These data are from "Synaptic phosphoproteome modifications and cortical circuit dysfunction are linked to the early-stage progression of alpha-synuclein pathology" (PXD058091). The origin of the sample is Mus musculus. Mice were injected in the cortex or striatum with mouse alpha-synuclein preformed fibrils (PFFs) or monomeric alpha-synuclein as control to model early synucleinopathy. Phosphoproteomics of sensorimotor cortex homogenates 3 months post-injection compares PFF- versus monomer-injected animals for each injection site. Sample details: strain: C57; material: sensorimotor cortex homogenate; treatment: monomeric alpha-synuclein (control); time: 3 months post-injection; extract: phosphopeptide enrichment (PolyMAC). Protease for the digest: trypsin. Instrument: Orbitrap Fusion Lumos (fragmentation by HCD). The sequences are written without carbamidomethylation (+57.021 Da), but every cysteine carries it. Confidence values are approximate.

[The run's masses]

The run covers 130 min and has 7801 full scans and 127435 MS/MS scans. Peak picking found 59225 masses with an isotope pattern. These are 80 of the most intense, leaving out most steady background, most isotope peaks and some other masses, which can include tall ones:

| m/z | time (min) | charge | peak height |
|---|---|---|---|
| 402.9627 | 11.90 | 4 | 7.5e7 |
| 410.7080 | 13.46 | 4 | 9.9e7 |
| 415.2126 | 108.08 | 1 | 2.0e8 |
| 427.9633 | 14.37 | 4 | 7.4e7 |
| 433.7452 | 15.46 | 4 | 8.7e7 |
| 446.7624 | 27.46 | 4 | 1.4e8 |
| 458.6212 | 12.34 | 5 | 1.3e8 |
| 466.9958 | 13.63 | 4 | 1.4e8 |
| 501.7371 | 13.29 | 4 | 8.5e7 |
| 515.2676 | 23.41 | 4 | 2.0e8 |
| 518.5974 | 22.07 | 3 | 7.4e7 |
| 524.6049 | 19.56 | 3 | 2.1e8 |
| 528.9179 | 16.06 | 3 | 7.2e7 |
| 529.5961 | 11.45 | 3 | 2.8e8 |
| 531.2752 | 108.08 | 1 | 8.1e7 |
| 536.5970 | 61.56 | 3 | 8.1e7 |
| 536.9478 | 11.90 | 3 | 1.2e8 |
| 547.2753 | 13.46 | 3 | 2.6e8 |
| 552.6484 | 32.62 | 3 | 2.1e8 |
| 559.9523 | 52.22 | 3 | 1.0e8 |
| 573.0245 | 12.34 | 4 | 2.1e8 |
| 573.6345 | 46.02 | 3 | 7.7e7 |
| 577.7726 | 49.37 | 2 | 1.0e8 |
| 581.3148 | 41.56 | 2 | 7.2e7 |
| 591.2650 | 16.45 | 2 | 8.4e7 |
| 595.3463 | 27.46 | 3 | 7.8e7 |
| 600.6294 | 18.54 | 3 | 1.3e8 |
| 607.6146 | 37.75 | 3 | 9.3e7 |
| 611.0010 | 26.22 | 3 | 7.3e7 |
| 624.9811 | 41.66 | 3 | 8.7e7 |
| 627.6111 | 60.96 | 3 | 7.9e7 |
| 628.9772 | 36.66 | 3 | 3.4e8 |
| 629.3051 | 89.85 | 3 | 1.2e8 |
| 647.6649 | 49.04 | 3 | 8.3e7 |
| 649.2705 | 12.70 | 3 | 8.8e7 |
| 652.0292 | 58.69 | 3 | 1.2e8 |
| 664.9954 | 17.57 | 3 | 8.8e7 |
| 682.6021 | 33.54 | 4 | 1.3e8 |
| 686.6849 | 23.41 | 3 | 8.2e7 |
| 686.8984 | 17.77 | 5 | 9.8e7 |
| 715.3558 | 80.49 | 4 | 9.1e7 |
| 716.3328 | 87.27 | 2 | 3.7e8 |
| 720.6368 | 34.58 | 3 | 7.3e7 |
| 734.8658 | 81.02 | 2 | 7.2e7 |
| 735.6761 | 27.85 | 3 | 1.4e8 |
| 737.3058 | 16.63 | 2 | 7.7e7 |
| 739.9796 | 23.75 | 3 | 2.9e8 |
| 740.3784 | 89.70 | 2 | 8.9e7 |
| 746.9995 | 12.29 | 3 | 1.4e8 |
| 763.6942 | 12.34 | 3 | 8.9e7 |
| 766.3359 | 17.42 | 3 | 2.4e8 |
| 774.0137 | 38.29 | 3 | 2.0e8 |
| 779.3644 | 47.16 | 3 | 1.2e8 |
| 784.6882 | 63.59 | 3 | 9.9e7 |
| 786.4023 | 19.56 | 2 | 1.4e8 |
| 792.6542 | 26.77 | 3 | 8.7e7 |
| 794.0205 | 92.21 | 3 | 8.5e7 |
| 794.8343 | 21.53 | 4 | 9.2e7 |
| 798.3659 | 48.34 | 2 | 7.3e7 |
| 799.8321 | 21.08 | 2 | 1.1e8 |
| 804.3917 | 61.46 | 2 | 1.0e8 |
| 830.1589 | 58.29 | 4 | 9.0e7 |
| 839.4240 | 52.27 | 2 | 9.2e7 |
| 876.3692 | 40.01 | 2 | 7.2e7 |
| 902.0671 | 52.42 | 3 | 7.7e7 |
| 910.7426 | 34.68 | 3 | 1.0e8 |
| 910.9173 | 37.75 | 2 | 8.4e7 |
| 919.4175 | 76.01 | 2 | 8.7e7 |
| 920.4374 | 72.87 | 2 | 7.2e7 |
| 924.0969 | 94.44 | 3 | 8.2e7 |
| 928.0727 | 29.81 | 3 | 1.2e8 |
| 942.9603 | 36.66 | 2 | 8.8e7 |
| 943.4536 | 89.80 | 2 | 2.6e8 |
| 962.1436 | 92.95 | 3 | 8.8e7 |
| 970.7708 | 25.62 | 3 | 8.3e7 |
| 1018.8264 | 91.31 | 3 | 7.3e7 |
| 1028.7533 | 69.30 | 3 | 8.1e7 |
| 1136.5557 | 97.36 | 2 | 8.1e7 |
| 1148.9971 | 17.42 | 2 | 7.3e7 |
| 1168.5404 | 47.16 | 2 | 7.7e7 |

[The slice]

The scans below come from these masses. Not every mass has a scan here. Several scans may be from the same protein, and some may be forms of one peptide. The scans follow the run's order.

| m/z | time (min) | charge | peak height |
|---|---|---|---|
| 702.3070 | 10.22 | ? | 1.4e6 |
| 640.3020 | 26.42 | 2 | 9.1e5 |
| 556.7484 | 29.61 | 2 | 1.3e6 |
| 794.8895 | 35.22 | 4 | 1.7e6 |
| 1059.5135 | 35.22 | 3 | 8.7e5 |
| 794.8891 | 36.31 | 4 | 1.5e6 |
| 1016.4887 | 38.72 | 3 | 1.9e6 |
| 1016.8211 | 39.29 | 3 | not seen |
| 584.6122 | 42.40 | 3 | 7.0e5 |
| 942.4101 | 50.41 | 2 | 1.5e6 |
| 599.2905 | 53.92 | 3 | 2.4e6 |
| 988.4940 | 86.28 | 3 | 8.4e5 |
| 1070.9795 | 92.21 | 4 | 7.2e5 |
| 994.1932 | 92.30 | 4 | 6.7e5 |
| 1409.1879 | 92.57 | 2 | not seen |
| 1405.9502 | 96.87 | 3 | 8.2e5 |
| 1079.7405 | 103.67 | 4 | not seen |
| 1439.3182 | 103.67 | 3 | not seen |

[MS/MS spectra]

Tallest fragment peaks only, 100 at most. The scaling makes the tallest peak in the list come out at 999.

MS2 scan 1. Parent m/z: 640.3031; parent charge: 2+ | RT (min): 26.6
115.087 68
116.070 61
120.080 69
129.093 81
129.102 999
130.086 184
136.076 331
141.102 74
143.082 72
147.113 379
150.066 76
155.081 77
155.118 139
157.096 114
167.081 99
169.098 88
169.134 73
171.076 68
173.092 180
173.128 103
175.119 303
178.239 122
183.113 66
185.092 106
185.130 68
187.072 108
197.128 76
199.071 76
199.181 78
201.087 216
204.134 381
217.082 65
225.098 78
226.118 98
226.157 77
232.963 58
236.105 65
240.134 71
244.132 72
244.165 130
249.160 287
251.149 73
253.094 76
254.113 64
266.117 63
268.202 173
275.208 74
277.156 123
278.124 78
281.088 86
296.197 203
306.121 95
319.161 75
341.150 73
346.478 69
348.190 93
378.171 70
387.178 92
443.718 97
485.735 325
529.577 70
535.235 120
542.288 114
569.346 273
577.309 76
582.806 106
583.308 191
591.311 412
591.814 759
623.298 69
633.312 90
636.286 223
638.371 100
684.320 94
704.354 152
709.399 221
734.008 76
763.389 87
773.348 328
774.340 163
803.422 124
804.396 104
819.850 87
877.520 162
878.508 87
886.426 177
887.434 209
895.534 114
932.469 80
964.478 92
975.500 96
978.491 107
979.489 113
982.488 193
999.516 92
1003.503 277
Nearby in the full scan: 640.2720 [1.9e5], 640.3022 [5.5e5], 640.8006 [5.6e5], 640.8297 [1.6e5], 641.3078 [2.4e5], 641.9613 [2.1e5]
Identified fragments:
129.10,y1-H2O
130.09,y1-NH3
147.11,y1
183.11,b2-H3PO4
204.13,y2
253.09,a2
281.09,b2
296.20,b3-H3PO4
319.16,y3
378.17,y7-H2O²⁺
387.18,y7²⁺
443.72,y8²⁺
535.24,y5
591.31,parent-H3PO4²⁺
636.29,y6
773.35,y7
886.43,y8
978.49,b9-H3PO4
979.49,b9-H3PO4 M+1
982.49,y9-NH3
999.52,y9
Matches:
* S(ph)IIIHTSEDGK [99%]
From: Cannabinoid receptor 1 (Cnr1, P47746)

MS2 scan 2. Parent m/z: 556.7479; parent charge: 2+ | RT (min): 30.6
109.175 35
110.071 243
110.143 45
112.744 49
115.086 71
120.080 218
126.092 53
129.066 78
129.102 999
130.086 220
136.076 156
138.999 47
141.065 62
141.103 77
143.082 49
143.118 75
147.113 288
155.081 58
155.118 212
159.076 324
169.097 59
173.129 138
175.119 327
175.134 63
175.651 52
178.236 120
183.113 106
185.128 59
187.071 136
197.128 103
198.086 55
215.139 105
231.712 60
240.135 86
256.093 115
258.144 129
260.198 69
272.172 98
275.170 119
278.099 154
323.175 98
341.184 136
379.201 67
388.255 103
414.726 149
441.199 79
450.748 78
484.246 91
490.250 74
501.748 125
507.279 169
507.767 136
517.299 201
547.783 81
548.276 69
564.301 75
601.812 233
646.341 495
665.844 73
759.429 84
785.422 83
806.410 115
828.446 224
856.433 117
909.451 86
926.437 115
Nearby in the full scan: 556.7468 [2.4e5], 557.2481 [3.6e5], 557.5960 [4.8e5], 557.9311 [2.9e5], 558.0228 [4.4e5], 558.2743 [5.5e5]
Identified fragments:
129.10,y1-H2O
130.09,y1-NH3
147.11,y1
159.08,a2
187.07,b2
256.09,b3-H3PO4
258.14,y2-NH3
275.17,y2
388.26,y3
414.73,y7-H3PO4²⁺
517.30,y4
646.34,y5
759.43,y6
828.45,y7-H3PO4
Matches:
* DAS(ph)LEELQK [99%]
From: Stathmin-3 (Stmn3, O70166)

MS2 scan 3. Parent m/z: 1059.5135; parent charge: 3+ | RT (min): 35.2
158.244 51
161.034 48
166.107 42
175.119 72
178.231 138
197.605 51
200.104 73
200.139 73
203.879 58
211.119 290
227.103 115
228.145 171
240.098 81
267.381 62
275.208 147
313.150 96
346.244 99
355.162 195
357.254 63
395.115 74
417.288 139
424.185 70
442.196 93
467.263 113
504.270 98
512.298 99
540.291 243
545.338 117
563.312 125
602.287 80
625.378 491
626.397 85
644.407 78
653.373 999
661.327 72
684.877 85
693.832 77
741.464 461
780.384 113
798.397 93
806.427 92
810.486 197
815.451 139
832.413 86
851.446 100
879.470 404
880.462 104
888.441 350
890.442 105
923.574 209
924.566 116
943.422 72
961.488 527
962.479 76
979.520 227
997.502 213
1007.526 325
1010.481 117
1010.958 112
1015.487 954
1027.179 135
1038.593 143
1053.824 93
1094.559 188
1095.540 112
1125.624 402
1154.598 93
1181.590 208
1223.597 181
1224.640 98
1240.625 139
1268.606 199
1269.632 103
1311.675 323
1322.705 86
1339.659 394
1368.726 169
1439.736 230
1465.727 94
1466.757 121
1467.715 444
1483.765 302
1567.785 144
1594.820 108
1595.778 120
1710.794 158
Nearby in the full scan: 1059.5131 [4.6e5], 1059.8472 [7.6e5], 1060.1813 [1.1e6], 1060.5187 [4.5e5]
Identified fragments:
200.10,internal-AQ
200.14,internal-AK
211.12,b2-NH3
227.10,internal-PE
228.15,b2
275.21,y2
313.15,internal-PSQ
346.24,y3
355.16,internal-PEQ
417.29,y4
442.20,internal-PEQS
467.26,internal-PVQAA
504.27,b9²⁺
540.29,b5
545.34,y5
563.31,y11-H3PO4²⁺
625.38,a6
644.41,y6
653.37,b6
661.33,b13-H2O²⁺
684.88,y14-H3PO4²⁺
741.46,y7
798.40,b15²⁺
810.49,y8-H3PO4
879.47,b8
890.44,y8-H2O
923.57,y9-H3PO4
1007.53,b9
1038.59,y10-H3PO4
1094.56,b10
1125.62,y11-H3PO4
1181.59,b11
1223.60,y11
1240.63,a12
1268.61,b12
1269.63,y25-H3PO4²⁺
1339.66,b13
1467.72,b14
1567.79,a15
1595.78,b15
Matches:
* ARPSQLPEQSSSAQQNGSVSDIS(ph)PVQAAKK isolated at M+1 [98%]
From: Isoform 1 of Kinesin-like protein KIF2A (Kif2a, P28740-1) (or a close relative)

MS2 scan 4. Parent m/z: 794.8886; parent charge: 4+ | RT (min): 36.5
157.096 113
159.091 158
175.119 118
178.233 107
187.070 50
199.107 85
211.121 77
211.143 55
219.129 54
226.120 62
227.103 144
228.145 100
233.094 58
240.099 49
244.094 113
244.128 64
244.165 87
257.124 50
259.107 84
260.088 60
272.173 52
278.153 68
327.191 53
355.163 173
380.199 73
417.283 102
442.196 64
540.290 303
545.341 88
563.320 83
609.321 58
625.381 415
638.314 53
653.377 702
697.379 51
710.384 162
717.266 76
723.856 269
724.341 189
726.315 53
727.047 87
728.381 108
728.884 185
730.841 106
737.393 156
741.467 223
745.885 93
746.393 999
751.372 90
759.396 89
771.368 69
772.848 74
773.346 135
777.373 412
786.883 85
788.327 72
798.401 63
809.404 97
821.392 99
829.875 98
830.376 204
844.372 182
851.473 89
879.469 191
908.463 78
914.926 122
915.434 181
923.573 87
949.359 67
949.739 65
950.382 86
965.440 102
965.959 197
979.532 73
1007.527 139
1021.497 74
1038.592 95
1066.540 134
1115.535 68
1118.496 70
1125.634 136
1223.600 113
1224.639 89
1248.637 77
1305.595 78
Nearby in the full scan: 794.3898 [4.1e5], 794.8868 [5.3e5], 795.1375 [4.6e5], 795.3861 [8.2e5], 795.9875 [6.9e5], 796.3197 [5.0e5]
Identified fragments:
211.12,b2-NH3
226.12,internal-GSV-H2O
228.15,b2
244.13,internal-GSV
260.09,internal-N(deam)GS
327.19,b6²⁺
355.16,internal-PEQ
417.28,y4
442.20,internal-PEQS
540.29,b5
545.34,y5
563.32,y11-H3PO4²⁺
625.38,a6
653.38,b6
741.47,y7
798.40,b15²⁺
851.47,a8
879.47,b8
908.46,y8
923.57,y9-H3PO4
979.53,a9
1007.53,b9
1038.59,y10-H3PO4
1125.63,y11-H3PO4
1223.60,y11
Matches:
* ARPSQLPEQSSSAQQN(deam)GSVSDIS(ph)PVQAAKK [75%]
* ARPSQLPEQSSSAQQNGSVSDIS(ph)PVQAAKK isolated at M+1 [10%]
A deamidated peptide is hard to tell from a heavier isotope of the unmodified one.
From: Isoform 1 of Kinesin-like protein KIF2A (Kif2a, P28740-1) (or a close relative)

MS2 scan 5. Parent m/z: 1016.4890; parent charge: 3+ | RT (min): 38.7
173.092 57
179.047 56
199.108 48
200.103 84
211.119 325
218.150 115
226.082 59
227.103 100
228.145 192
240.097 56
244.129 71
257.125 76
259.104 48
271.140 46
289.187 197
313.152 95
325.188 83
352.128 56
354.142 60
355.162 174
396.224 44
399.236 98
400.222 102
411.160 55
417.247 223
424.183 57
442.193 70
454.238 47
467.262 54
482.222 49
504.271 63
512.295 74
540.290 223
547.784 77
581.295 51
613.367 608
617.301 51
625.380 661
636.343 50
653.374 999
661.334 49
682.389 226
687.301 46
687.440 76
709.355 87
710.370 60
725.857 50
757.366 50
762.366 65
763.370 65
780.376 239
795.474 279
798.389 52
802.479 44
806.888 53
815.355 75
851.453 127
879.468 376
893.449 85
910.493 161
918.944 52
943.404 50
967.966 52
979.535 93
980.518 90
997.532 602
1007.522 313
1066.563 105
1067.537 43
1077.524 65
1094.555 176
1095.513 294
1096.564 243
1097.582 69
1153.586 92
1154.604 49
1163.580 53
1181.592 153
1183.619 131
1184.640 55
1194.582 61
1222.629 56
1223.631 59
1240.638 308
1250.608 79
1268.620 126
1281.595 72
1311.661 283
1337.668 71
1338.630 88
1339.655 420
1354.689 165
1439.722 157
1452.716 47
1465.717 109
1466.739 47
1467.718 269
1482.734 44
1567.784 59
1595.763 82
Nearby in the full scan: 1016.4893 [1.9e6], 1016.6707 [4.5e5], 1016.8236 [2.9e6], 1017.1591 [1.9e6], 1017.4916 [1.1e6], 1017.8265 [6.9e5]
Identified fragments:
199.11,internal-PE-CO
200.10,internal-AQ
211.12,b2-NH3
218.15,y2
227.10,internal-PE
228.15,b2
244.13,internal-GSV
257.13,internal-QQ
259.10,internal-NGS
271.14,internal-QAA
289.19,y3
313.15,internal-PSQ
325.19,internal-PVQ
355.16,internal-PEQ
396.22,internal-PVQA
399.24,y4-H2O
400.22,y4-NH3
417.25,y4
442.19,internal-PEQS
467.26,internal-PVQAA
504.27,b9²⁺
512.30,a5
540.29,b5
547.78,b10²⁺
613.37,y6
625.38,a6
636.34,b6-NH3
653.37,b6
661.33,b13-H2O²⁺
682.39,y7-H3PO4
725.86,b14-NH3²⁺
795.47,y8-H3PO4
798.39,b15²⁺
879.47,b8
893.45,y8
910.49,y9-H3PO4
967.97,b19-H2O²⁺
979.54,a9
997.53,y10-H3PO4
1007.52,b9
1066.56,a10
1077.52,b10-NH3
1094.56,b10
1095.51,y10
1163.58,b11-H2O
1181.59,b11
1183.62,y12-H3PO4
1194.58,y11
1240.64,y13-H3PO4
1250.61,b12-H2O
1268.62,b12
1281.60,y12
1311.66,a13
1338.63,y13
1339.66,b13
1354.69,y14-H3PO4
1439.72,y28-H3PO4²⁺
1467.72,b14
1567.78,a15
1595.76,b15
Matches:
* ARPSQLPEQSSSAQQNGSVSDIS(ph)PVQAAK [99%]
From: Isoform 1 of Kinesin-like protein KIF2A (Kif2a, P28740-1) (or a close relative)

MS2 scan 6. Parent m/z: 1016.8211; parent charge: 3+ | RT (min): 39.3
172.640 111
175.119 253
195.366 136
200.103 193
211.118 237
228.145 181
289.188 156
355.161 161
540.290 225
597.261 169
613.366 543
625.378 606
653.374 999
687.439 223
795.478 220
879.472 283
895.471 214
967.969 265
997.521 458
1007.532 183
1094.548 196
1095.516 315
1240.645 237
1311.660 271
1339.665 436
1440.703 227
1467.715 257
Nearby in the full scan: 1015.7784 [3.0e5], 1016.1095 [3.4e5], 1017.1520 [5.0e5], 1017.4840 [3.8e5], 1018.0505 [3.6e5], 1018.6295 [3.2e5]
Identified fragments:
200.10,internal-AQ
211.12,b2-NH3
228.15,b2
289.19,y3
355.16,internal-PEQ
540.29,b5
613.37,y6
625.38,a6
653.37,b6
795.48,y8-H3PO4
879.47,b8
967.97,b19-H2O²⁺
997.52,y10-H3PO4
1007.53,b9
1094.55,b10
1095.52,y10
1240.65,y13-H3PO4
1311.66,a13
1339.67,b13
1467.72,b14
Matches:
* ARPSQLPEQSSSAQQNGSVSDIS(ph)PVQAAK isolated at M+1 [90%]
From: Isoform 1 of Kinesin-like protein KIF2A (Kif2a, P28740-1) (or a close relative)

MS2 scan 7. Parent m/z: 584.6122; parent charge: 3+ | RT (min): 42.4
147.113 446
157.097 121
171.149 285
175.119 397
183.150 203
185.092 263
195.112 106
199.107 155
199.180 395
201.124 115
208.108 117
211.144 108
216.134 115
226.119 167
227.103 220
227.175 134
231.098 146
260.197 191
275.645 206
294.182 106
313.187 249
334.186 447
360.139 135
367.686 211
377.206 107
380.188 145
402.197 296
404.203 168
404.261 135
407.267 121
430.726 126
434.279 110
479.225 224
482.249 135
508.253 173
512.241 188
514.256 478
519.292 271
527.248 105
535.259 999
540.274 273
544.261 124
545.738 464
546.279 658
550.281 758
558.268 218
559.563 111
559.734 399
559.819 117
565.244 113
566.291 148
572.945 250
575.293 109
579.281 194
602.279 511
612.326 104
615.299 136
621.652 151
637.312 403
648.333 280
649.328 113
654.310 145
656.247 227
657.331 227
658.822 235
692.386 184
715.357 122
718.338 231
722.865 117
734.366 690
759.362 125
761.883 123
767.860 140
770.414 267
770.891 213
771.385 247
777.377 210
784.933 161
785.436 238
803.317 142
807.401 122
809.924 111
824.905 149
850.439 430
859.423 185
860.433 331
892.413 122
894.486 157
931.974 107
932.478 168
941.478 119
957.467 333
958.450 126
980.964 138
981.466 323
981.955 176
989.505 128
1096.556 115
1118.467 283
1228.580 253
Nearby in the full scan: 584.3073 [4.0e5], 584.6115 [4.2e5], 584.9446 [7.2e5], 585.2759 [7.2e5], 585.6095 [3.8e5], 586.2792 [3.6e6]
Identified fragments:
175.12,y1
183.15,a2
211.14,b2
275.65,y4²⁺
313.19,internal-PSK
367.69,y6²⁺
402.20,y7-H3PO4²⁺
550.28,y4
637.31,y5
734.37,y6
957.47,y9-H3PO4
1228.58,y12-H3PO4
Matches:
* LPSKPSSPGS(ph)PSPMFR [85%]
* LPSKPSS(ph)PGSPSPMFR [10%]
The doubt is over which residue is modified.
From: DENN domain containing 4A (Dennd4a, E9Q8V6)

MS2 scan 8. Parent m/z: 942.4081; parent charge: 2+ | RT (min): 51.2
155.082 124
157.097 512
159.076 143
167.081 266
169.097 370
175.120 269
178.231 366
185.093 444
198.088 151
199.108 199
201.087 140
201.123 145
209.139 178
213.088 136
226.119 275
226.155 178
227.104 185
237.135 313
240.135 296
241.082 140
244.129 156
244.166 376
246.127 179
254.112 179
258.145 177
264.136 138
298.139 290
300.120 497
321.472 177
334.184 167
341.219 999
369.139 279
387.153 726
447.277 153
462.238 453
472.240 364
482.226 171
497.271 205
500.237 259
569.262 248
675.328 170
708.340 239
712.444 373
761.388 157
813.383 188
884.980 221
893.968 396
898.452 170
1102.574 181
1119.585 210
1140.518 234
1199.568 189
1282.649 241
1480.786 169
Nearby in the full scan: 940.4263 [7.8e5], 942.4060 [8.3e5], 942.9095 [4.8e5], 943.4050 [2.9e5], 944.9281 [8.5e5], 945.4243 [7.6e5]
Identified fragments:
157.10,a2
167.08,b2-H2O
185.09,b2
226.16,y2-H2O
244.13,a3
244.17,y2
254.11,b3-H2O
300.12,internal-PSD
341.22,y3
369.14,b4-H2O
387.15,b4
472.24,a5
482.23,b5-H2O
497.27,y5-H3PO4
500.24,b5
569.26,b6-H2O
708.34,y6
1199.57,y11-H3PO4
Matches:
* SPSDLSPES(ph)PVLSS(ph)PPK [65%]
* SPSDLS(ph)PESPVLSS(ph)PPK [20%]
* SPSDLSPES(ph)PVLS(ph)SPPK [5%]
The doubt is over which residue is modified.
From: Stathmin-3 (Stmn3, O70166)

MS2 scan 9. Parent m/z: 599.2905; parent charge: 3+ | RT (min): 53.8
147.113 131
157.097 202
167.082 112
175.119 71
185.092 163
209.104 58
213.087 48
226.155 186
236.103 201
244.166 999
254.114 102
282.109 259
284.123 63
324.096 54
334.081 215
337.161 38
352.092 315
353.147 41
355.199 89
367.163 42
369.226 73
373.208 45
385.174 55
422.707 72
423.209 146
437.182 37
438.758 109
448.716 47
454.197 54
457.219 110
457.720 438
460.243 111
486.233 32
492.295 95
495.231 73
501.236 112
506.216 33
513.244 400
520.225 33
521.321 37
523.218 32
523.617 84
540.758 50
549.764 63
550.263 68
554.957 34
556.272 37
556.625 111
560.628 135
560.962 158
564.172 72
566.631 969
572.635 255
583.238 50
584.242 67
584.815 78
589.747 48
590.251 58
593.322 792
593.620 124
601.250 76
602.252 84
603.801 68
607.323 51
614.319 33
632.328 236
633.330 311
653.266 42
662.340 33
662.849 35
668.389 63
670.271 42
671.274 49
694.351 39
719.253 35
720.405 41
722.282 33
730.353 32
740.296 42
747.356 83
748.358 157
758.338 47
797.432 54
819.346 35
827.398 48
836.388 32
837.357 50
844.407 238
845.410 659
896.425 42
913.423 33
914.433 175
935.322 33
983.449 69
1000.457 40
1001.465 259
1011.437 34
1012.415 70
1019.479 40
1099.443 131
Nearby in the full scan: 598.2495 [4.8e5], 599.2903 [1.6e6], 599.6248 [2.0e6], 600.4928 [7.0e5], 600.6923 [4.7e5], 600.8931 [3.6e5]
Identified fragments:
175.12,y1
334.08,internal-SS(ph)P-H2O
352.09,internal-SS(ph)P
438.76,y7²⁺
492.30,y4
513.24,b5-H3PO4
556.27,y14³⁺
566.63,parent-H3PO4³⁺
584.82,y10-NH3²⁺
593.32,y10²⁺
593.62,parent-NH3³⁺
603.80,b11-H3PO4²⁺
607.32,y5
694.35,internal-PPDRID
720.41,y6
747.36,y13-NH3²⁺
Matches:
* ERASS(ph)PPDRIDIFGR [80%]
* ERAS(ph)SPPDRIDIFGR [10%]
The doubt is over which residue is modified.
From: Arginine and glutamate-rich protein 1 (Arglu1, Q3UL36)

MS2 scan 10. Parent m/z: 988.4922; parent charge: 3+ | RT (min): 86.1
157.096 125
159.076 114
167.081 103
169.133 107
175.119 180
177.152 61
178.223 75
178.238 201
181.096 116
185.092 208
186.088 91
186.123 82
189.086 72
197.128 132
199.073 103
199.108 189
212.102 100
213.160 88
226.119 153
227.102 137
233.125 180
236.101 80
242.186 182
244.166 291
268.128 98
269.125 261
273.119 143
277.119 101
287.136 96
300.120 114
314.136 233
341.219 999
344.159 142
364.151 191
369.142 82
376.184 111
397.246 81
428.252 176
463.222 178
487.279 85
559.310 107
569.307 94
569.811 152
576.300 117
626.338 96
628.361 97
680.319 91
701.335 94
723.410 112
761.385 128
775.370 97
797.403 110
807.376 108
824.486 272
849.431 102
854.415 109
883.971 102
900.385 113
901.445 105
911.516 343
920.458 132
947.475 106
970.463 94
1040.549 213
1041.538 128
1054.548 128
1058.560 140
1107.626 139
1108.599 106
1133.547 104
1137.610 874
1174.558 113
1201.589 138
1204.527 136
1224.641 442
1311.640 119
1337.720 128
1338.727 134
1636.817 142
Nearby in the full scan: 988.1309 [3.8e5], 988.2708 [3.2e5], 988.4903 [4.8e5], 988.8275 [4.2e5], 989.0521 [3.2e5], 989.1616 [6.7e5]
Identified fragments:
159.08,b2
244.17,y2
273.12,internal-SGQ
300.12,internal-PSD
314.14,internal-SPE
341.22,y3
344.16,b4
376.18,internal-FEV
397.25,internal-SPVL
428.25,y4
569.31,y11²⁺
628.36,y6
761.39,y15-H2O²⁺
824.49,y8
901.45,b9-H3PO4
911.52,y9
1040.55,y10
1137.61,y11
1224.64,y12
1337.72,y13
1338.73,y13 M+1
1636.82,y16
Matches:
* ASGQS(ph)FEVILKSPSDLSPESPVLSSPPK [50%]
* ASGQSFEVILKS(ph)PSDLSPESPVLSSPPK [40%]
* ASGQSFEVILKSPS(ph)DLSPESPVLSSPPK [5%]
The doubt is over which residue is modified.
From: Stathmin-3 (Stmn3, O70166)

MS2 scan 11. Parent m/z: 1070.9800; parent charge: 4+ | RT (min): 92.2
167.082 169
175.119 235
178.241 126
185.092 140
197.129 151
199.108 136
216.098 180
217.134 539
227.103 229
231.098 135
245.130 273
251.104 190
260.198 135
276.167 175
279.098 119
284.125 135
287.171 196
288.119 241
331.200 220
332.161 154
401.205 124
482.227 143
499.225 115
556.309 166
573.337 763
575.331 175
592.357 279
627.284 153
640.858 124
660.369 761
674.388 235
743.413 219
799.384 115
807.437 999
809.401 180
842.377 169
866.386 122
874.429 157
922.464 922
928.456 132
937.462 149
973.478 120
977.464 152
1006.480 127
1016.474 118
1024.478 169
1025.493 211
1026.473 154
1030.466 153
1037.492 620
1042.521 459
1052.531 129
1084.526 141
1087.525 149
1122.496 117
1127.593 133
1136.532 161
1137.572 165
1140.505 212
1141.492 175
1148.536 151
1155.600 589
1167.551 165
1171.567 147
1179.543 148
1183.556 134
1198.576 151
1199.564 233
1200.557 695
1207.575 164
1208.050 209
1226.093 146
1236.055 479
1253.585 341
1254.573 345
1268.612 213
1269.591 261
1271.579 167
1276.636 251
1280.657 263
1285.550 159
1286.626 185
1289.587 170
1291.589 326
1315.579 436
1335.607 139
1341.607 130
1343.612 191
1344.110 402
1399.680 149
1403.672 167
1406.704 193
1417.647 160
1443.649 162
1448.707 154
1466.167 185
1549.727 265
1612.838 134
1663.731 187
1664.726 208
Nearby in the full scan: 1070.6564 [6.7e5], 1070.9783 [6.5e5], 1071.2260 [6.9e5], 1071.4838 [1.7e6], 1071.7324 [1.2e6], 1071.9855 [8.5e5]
Identified fragments:
167.08,internal-PS-H2O
175.12,y1
185.09,internal-PS
216.10,internal-SQ
217.13,internal-PF-CO
245.13,internal-PF
251.10,internal-SY
276.17,y2
279.10,internal-YD
287.17,y5²⁺
332.16,internal-PFS
556.31,y5-NH3
573.34,y5
660.37,y6
674.39,b6
743.41,b7-H3PO4
807.44,y7
866.39,y15-H3PO4²⁺
922.46,y8
1037.49,y9
1042.52,b10-H3PO4
1122.50,b10-H2O
1140.51,b10
1155.60,b11-H3PO4
1200.56,y10
1236.06,y23-H3PO4²⁺
1253.59,b11
1315.58,y11
1343.61,y25-H3PO4²⁺
1344.11,y25-H3PO4²⁺ M+1
Matches:
* VKEFGIS(ph)PSDIPFSQGGGSRPDLS(ph)PSYDYDDFSPSITR [70%]
* VKEFGIS(ph)PSDIPFSQGGGSRPDLSPS(ph)YDYDDFSPSITR [10%]
* VKEFGIS(ph)PSDIPFSQGGGS(ph)RPDLSPSYDYDDFSPSITR [5%]
The doubt is over which residue is modified.
From: Isoform 1 of Kinesin-like protein KIF2A (Kif2a, P28740-1)

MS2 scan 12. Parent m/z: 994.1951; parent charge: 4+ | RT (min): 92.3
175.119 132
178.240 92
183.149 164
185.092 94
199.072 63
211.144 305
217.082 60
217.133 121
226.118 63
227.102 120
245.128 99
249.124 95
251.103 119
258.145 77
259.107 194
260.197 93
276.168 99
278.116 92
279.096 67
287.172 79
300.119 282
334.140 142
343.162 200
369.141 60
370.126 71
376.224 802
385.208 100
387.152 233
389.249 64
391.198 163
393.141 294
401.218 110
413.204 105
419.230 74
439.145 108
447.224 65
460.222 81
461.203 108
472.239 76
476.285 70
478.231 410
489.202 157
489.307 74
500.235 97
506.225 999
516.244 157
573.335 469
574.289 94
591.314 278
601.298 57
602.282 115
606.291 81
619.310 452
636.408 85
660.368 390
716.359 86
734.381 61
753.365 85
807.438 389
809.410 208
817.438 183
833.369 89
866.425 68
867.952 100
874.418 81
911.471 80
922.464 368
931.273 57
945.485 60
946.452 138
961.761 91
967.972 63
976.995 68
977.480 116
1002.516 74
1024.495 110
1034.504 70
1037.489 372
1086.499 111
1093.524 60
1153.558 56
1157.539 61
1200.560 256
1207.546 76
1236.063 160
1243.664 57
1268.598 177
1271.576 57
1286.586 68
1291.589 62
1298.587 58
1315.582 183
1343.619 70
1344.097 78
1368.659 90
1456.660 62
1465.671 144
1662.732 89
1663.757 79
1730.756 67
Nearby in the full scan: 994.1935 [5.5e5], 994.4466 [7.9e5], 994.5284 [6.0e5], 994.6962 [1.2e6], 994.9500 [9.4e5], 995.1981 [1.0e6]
Identified fragments:
175.12,y1
249.12,a2
258.15,internal-GIS
259.11,b2-H2O
276.17,y2
287.17,y5²⁺
300.12,internal-PSD
334.14,b3
385.21,internal-ISPS
387.15,internal-SPSD
389.25,y3
413.20,internal-PSDI
419.23,a4
447.22,b4
460.22,internal-PFSQ
476.29,y4
516.24,b5-H2O
573.34,y5
660.37,y6
807.44,y7
833.37,b8
922.46,y8
946.45,b9
1037.49,y9
1200.56,y10
1207.55,y22-H3PO4²⁺
1236.06,y23-H3PO4²⁺
1315.58,y11
1465.67,y27-H3PO4²⁺
1662.73,y14
1663.76,b17
Matches:
* EFGISPSDIPFSQGGGSRPDLS(ph)PSYDYDDFSPSITR [75%]
* EFGISPSDIPFSQGGGS(ph)RPDLSPSYDYDDFSPSITR [20%]
The doubt is over which residue is modified.
From: Isoform 1 of Kinesin-like protein KIF2A (Kif2a, P28740-1)

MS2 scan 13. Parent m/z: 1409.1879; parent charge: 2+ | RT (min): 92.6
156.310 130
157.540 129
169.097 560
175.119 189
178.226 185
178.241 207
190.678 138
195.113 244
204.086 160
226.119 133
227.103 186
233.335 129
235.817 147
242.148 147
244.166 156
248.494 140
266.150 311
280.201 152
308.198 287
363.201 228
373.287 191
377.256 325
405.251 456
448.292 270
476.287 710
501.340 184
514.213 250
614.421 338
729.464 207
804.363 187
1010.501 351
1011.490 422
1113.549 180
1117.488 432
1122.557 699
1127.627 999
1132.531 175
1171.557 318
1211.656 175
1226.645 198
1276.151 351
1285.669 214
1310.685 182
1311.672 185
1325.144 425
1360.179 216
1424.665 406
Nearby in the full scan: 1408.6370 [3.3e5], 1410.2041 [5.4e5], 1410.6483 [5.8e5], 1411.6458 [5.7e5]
Identified fragments:
169.10,b2
195.11,internal-PP
242.15,internal-IQ
266.15,b3
308.20,internal-PPL
363.20,b4
373.29,y3
405.25,internal-PPPL
448.29,a5
476.29,b5
501.34,y4
514.21,internal-PTAED
614.42,y5
729.46,y6
1122.56,y20-H3PO4²⁺
1127.63,y10
1171.56,y20²⁺
1276.15,y23-H3PO4²⁺
1325.14,y23²⁺
1360.18,parent-H3PO4²⁺
Matches:
* APPPLPPVYSMETET(ph)PTAEDIQLLK [55%]
* APPPLPPVYSMET(ph)ETPTAEDIQLLK [25%]
* APPPLPPVYS(ph)METETPTAEDIQLLK [5%]
The doubt is over which residue is modified.
From: Serine/threonine-protein phosphatase 2A 56 kDa regulatory subunit (Ppp2r5d, Q7TNL5)

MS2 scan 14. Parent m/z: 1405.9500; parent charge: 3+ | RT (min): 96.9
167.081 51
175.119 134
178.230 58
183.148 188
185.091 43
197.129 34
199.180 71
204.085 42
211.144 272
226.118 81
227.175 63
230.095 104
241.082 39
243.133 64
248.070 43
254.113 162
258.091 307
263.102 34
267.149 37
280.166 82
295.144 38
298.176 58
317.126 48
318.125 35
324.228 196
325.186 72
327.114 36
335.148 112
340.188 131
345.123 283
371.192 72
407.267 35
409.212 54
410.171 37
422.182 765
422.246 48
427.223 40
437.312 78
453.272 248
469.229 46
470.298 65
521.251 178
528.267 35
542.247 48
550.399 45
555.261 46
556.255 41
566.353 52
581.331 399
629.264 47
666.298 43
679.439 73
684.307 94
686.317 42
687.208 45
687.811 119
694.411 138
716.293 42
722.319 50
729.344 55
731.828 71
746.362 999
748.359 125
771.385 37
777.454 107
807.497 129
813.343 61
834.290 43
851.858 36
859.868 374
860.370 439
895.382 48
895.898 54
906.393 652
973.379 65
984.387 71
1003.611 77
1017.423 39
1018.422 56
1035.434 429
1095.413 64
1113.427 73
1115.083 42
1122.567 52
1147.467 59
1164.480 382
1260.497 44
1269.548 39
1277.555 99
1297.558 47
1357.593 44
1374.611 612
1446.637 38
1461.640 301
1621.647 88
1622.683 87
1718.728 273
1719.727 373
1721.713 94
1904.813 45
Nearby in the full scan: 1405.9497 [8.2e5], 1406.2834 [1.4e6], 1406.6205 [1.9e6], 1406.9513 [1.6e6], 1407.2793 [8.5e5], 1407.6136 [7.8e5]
Identified fragments:
167.08,internal-SP-H2O
175.12,y1
183.15,internal-IP-CO
185.09,internal-SP
197.13,internal-PV
199.18,a2
211.14,internal-IP
226.12,internal-QP
227.18,b2
230.10,internal-PC-CO
243.13,internal-LE
248.07,internal-CS
258.09,internal-PC
263.10,internal-FD
267.15,internal-FF-CO
280.17,internal-SPL-H2O
295.14,internal-FF
298.18,internal-SPL
318.13,y2-NH3
324.23,b3
325.19,internal-QPV
327.11,internal-PCS-H2O
335.15,y2
340.19,internal-PLE
345.12,internal-PCS
371.19,internal-LEQ
410.17,internal-FFD
422.18,y3
437.31,b4
453.27,internal-PLLE
469.23,internal-PLEE
521.25,y4
550.40,b5
555.26,internal-PCSPL
581.33,internal-PLLEQ
629.26,internal-PLEEC
679.44,b6
687.81,y11²⁺
722.32,y12-H2O²⁺
729.34,y6-NH3
746.36,y6
807.50,b7
859.87,y14²⁺
860.37,y14²⁺ M+1
895.38,y15²⁺
906.39,y7
1003.61,b9
1017.42,y8-H2O
1035.43,y8
1164.48,y9
1277.56,y10
1357.59,y11-NH3
1374.61,y11
1461.64,y12
1718.73,y14
1719.73,y14 M+1
1904.81,y16
Matches:
* LIPLLEQPVT(ph)EDDSEEEFFDAPCSPLEECPQVSCR [60%]
* LIPLLEQPVTEDDS(ph)EEEFFDAPCSPLEECPQVSCR [40%]
The doubt is over which residue is modified.
From: Intermembrane lipid transfer protein VPS13A (Vps13a, Q5H8C4)

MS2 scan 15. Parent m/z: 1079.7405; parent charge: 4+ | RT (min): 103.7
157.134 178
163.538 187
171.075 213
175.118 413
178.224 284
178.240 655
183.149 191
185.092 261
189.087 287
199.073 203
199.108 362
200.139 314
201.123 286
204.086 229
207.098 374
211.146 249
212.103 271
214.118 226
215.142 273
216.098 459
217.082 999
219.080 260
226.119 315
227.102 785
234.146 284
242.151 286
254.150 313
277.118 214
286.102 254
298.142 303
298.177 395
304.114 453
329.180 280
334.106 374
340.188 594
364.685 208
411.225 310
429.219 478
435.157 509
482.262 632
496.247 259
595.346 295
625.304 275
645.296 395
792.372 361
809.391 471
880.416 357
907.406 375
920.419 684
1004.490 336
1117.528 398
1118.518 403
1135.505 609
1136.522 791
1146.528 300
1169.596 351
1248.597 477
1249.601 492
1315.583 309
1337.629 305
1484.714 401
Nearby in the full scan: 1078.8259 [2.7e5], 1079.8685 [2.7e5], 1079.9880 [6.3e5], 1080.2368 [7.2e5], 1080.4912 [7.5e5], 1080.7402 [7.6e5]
Identified fragments:
185.09,b2
189.09,y2-H2O
207.10,y2
298.18,b3
304.11,y3-H2O
340.19,internal-PEL
411.23,internal-PELA
429.22,b4
435.16,y4-H2O
482.26,internal-PELAA
595.35,internal-PELAAI
645.30,b6
792.37,b7
920.42,b8
1135.51,b10
1136.52,y21-H3PO4²⁺
1248.60,b11
1249.60,b11 M+1
Matches:
* SPLMSEFQSQISSNPELAAIFESIQKDSSSTNLES(ph)MDTS [20%]
* SPLMSEFQSQISSNPELAAIFES(ph)IQKDSSSTNLESMDTS [10%]
* SPLMSEFQSQISSNPELAAIFESIQKDSSS(ph)TNLESMDTS [10%]
* SPLMSEFQSQISSNPELAAIFESIQKDSS(ph)STNLESMDTS [10%]
The doubt is over which residue is modified.
From: Cullin-associated NEDD8-dissociated protein 1 (Cand1, Q6ZQ38), if the peptide is right

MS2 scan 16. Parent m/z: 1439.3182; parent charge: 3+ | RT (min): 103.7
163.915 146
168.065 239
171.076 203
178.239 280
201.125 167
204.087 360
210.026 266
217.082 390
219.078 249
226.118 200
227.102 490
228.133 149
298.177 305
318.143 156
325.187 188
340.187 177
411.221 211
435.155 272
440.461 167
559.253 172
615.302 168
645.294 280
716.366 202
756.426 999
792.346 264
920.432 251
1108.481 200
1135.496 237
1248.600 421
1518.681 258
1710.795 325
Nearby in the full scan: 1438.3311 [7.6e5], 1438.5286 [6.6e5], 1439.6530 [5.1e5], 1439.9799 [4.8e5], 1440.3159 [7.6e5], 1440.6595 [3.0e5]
Identified fragments:
298.18,b3
340.19,internal-PEL
435.16,y4-H2O
645.29,b6
920.43,b8
1135.50,b10
1248.60,b11
1518.68,b14-H3PO4
1710.80,b31²⁺
Matches:
* SPLMSEFQSQISS(ph)NPELAAIFESIQKDSSSTNLESMDTS [10%]
* SPLMSEFQSQISSNPELAAIFESIQKDSS(ph)STNLESMDTS [10%]
* SPLMSEFQSQISSNPELAAIFESIQKDS(ph)SSTNLESMDTS [10%]
* SPLMSEFQSQISSNPELAAIFESIQKDSSS(ph)TNLESMDTS [5%]
The doubt is over which residue is modified.
From: Cullin-associated NEDD8-dissociated protein 1 (Cand1, Q6ZQ38), if the peptide is right

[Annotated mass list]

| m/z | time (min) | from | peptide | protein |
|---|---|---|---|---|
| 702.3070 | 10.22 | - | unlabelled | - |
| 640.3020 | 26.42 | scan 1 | S(ph)IIIHTSEDGK | Cnr1 |
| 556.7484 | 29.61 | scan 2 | DAS(ph)LEELQK | Stmn3 |
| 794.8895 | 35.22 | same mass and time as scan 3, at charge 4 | ARPSQLPEQSSSAQQNGSVSDIS(ph)PVQAAKK isolated at M+1 | Kif2a (or a close relative) |
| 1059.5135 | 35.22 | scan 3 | ARPSQLPEQSSSAQQNGSVSDIS(ph)PVQAAKK isolated at M+1 | Kif2a (or a close relative) |
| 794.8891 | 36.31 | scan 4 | ARPSQLPEQSSSAQQN(deam)GSVSDIS(ph)PVQAAKK (uncertain) | Kif2a (or a close relative) |
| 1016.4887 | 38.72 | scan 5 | ARPSQLPEQSSSAQQNGSVSDIS(ph)PVQAAK | Kif2a (or a close relative) |
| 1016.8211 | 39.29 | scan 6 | ARPSQLPEQSSSAQQNGSVSDIS(ph)PVQAAK isolated at M+1 | Kif2a (or a close relative) |
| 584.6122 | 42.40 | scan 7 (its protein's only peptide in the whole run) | LPSKPSSPGS(ph)PSPMFR (site uncertain) | Dennd4a (rests on one peptide) |
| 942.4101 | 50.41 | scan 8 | SPSDLSPES(ph)PVLSS(ph)PPK (site uncertain) | Stmn3 |
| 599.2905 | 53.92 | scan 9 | ERASS(ph)PPDRIDIFGR (site uncertain) | Arglu1 |
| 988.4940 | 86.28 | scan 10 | ASGQS(ph)FEVILKSPSDLSPESPVLSSPPK (site uncertain) | Stmn3 |
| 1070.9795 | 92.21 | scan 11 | VKEFGIS(ph)PSDIPFSQGGGSRPDLS(ph)PSYDYDDFSPSITR (site uncertain) | Kif2a |
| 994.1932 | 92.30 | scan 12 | EFGISPSDIPFSQGGGSRPDLS(ph)PSYDYDDFSPSITR (site uncertain) | Kif2a |
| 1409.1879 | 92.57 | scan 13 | APPPLPPVYSMETET(ph)PTAEDIQLLK (site uncertain) | Ppp2r5d |
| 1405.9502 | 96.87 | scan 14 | LIPLLEQPVT(ph)EDDSEEEFFDAPCSPLEECPQVSCR (site uncertain) | Vps13a |
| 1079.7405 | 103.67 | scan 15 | SPLMSEFQSQISSNPELAAIFESIQKDSSSTNLES(ph)MDTS (only a guess) | Cand1, if the peptide is right |
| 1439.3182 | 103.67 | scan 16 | SPLMSEFQSQISS(ph)NPELAAIFESIQKDSSSTNLESMDTS (only a guess) | Cand1, if the peptide is right |

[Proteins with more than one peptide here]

- Scans 2, 8 and 10: 3 peptides of Stathmin-3 (Stmn3, O70166). These scans cover residues 49-76 and 79-87 of its 180 residues.
- Scans 3, 4, 5, 6, 11 and 12: 4 peptides of Isoform 1 of Kinesin-like protein KIF2A (Kif2a, P28740-1). These scans cover residues 90-119 and 522-559 of its 716 residues. 2 of the peptides could also come from a close relative.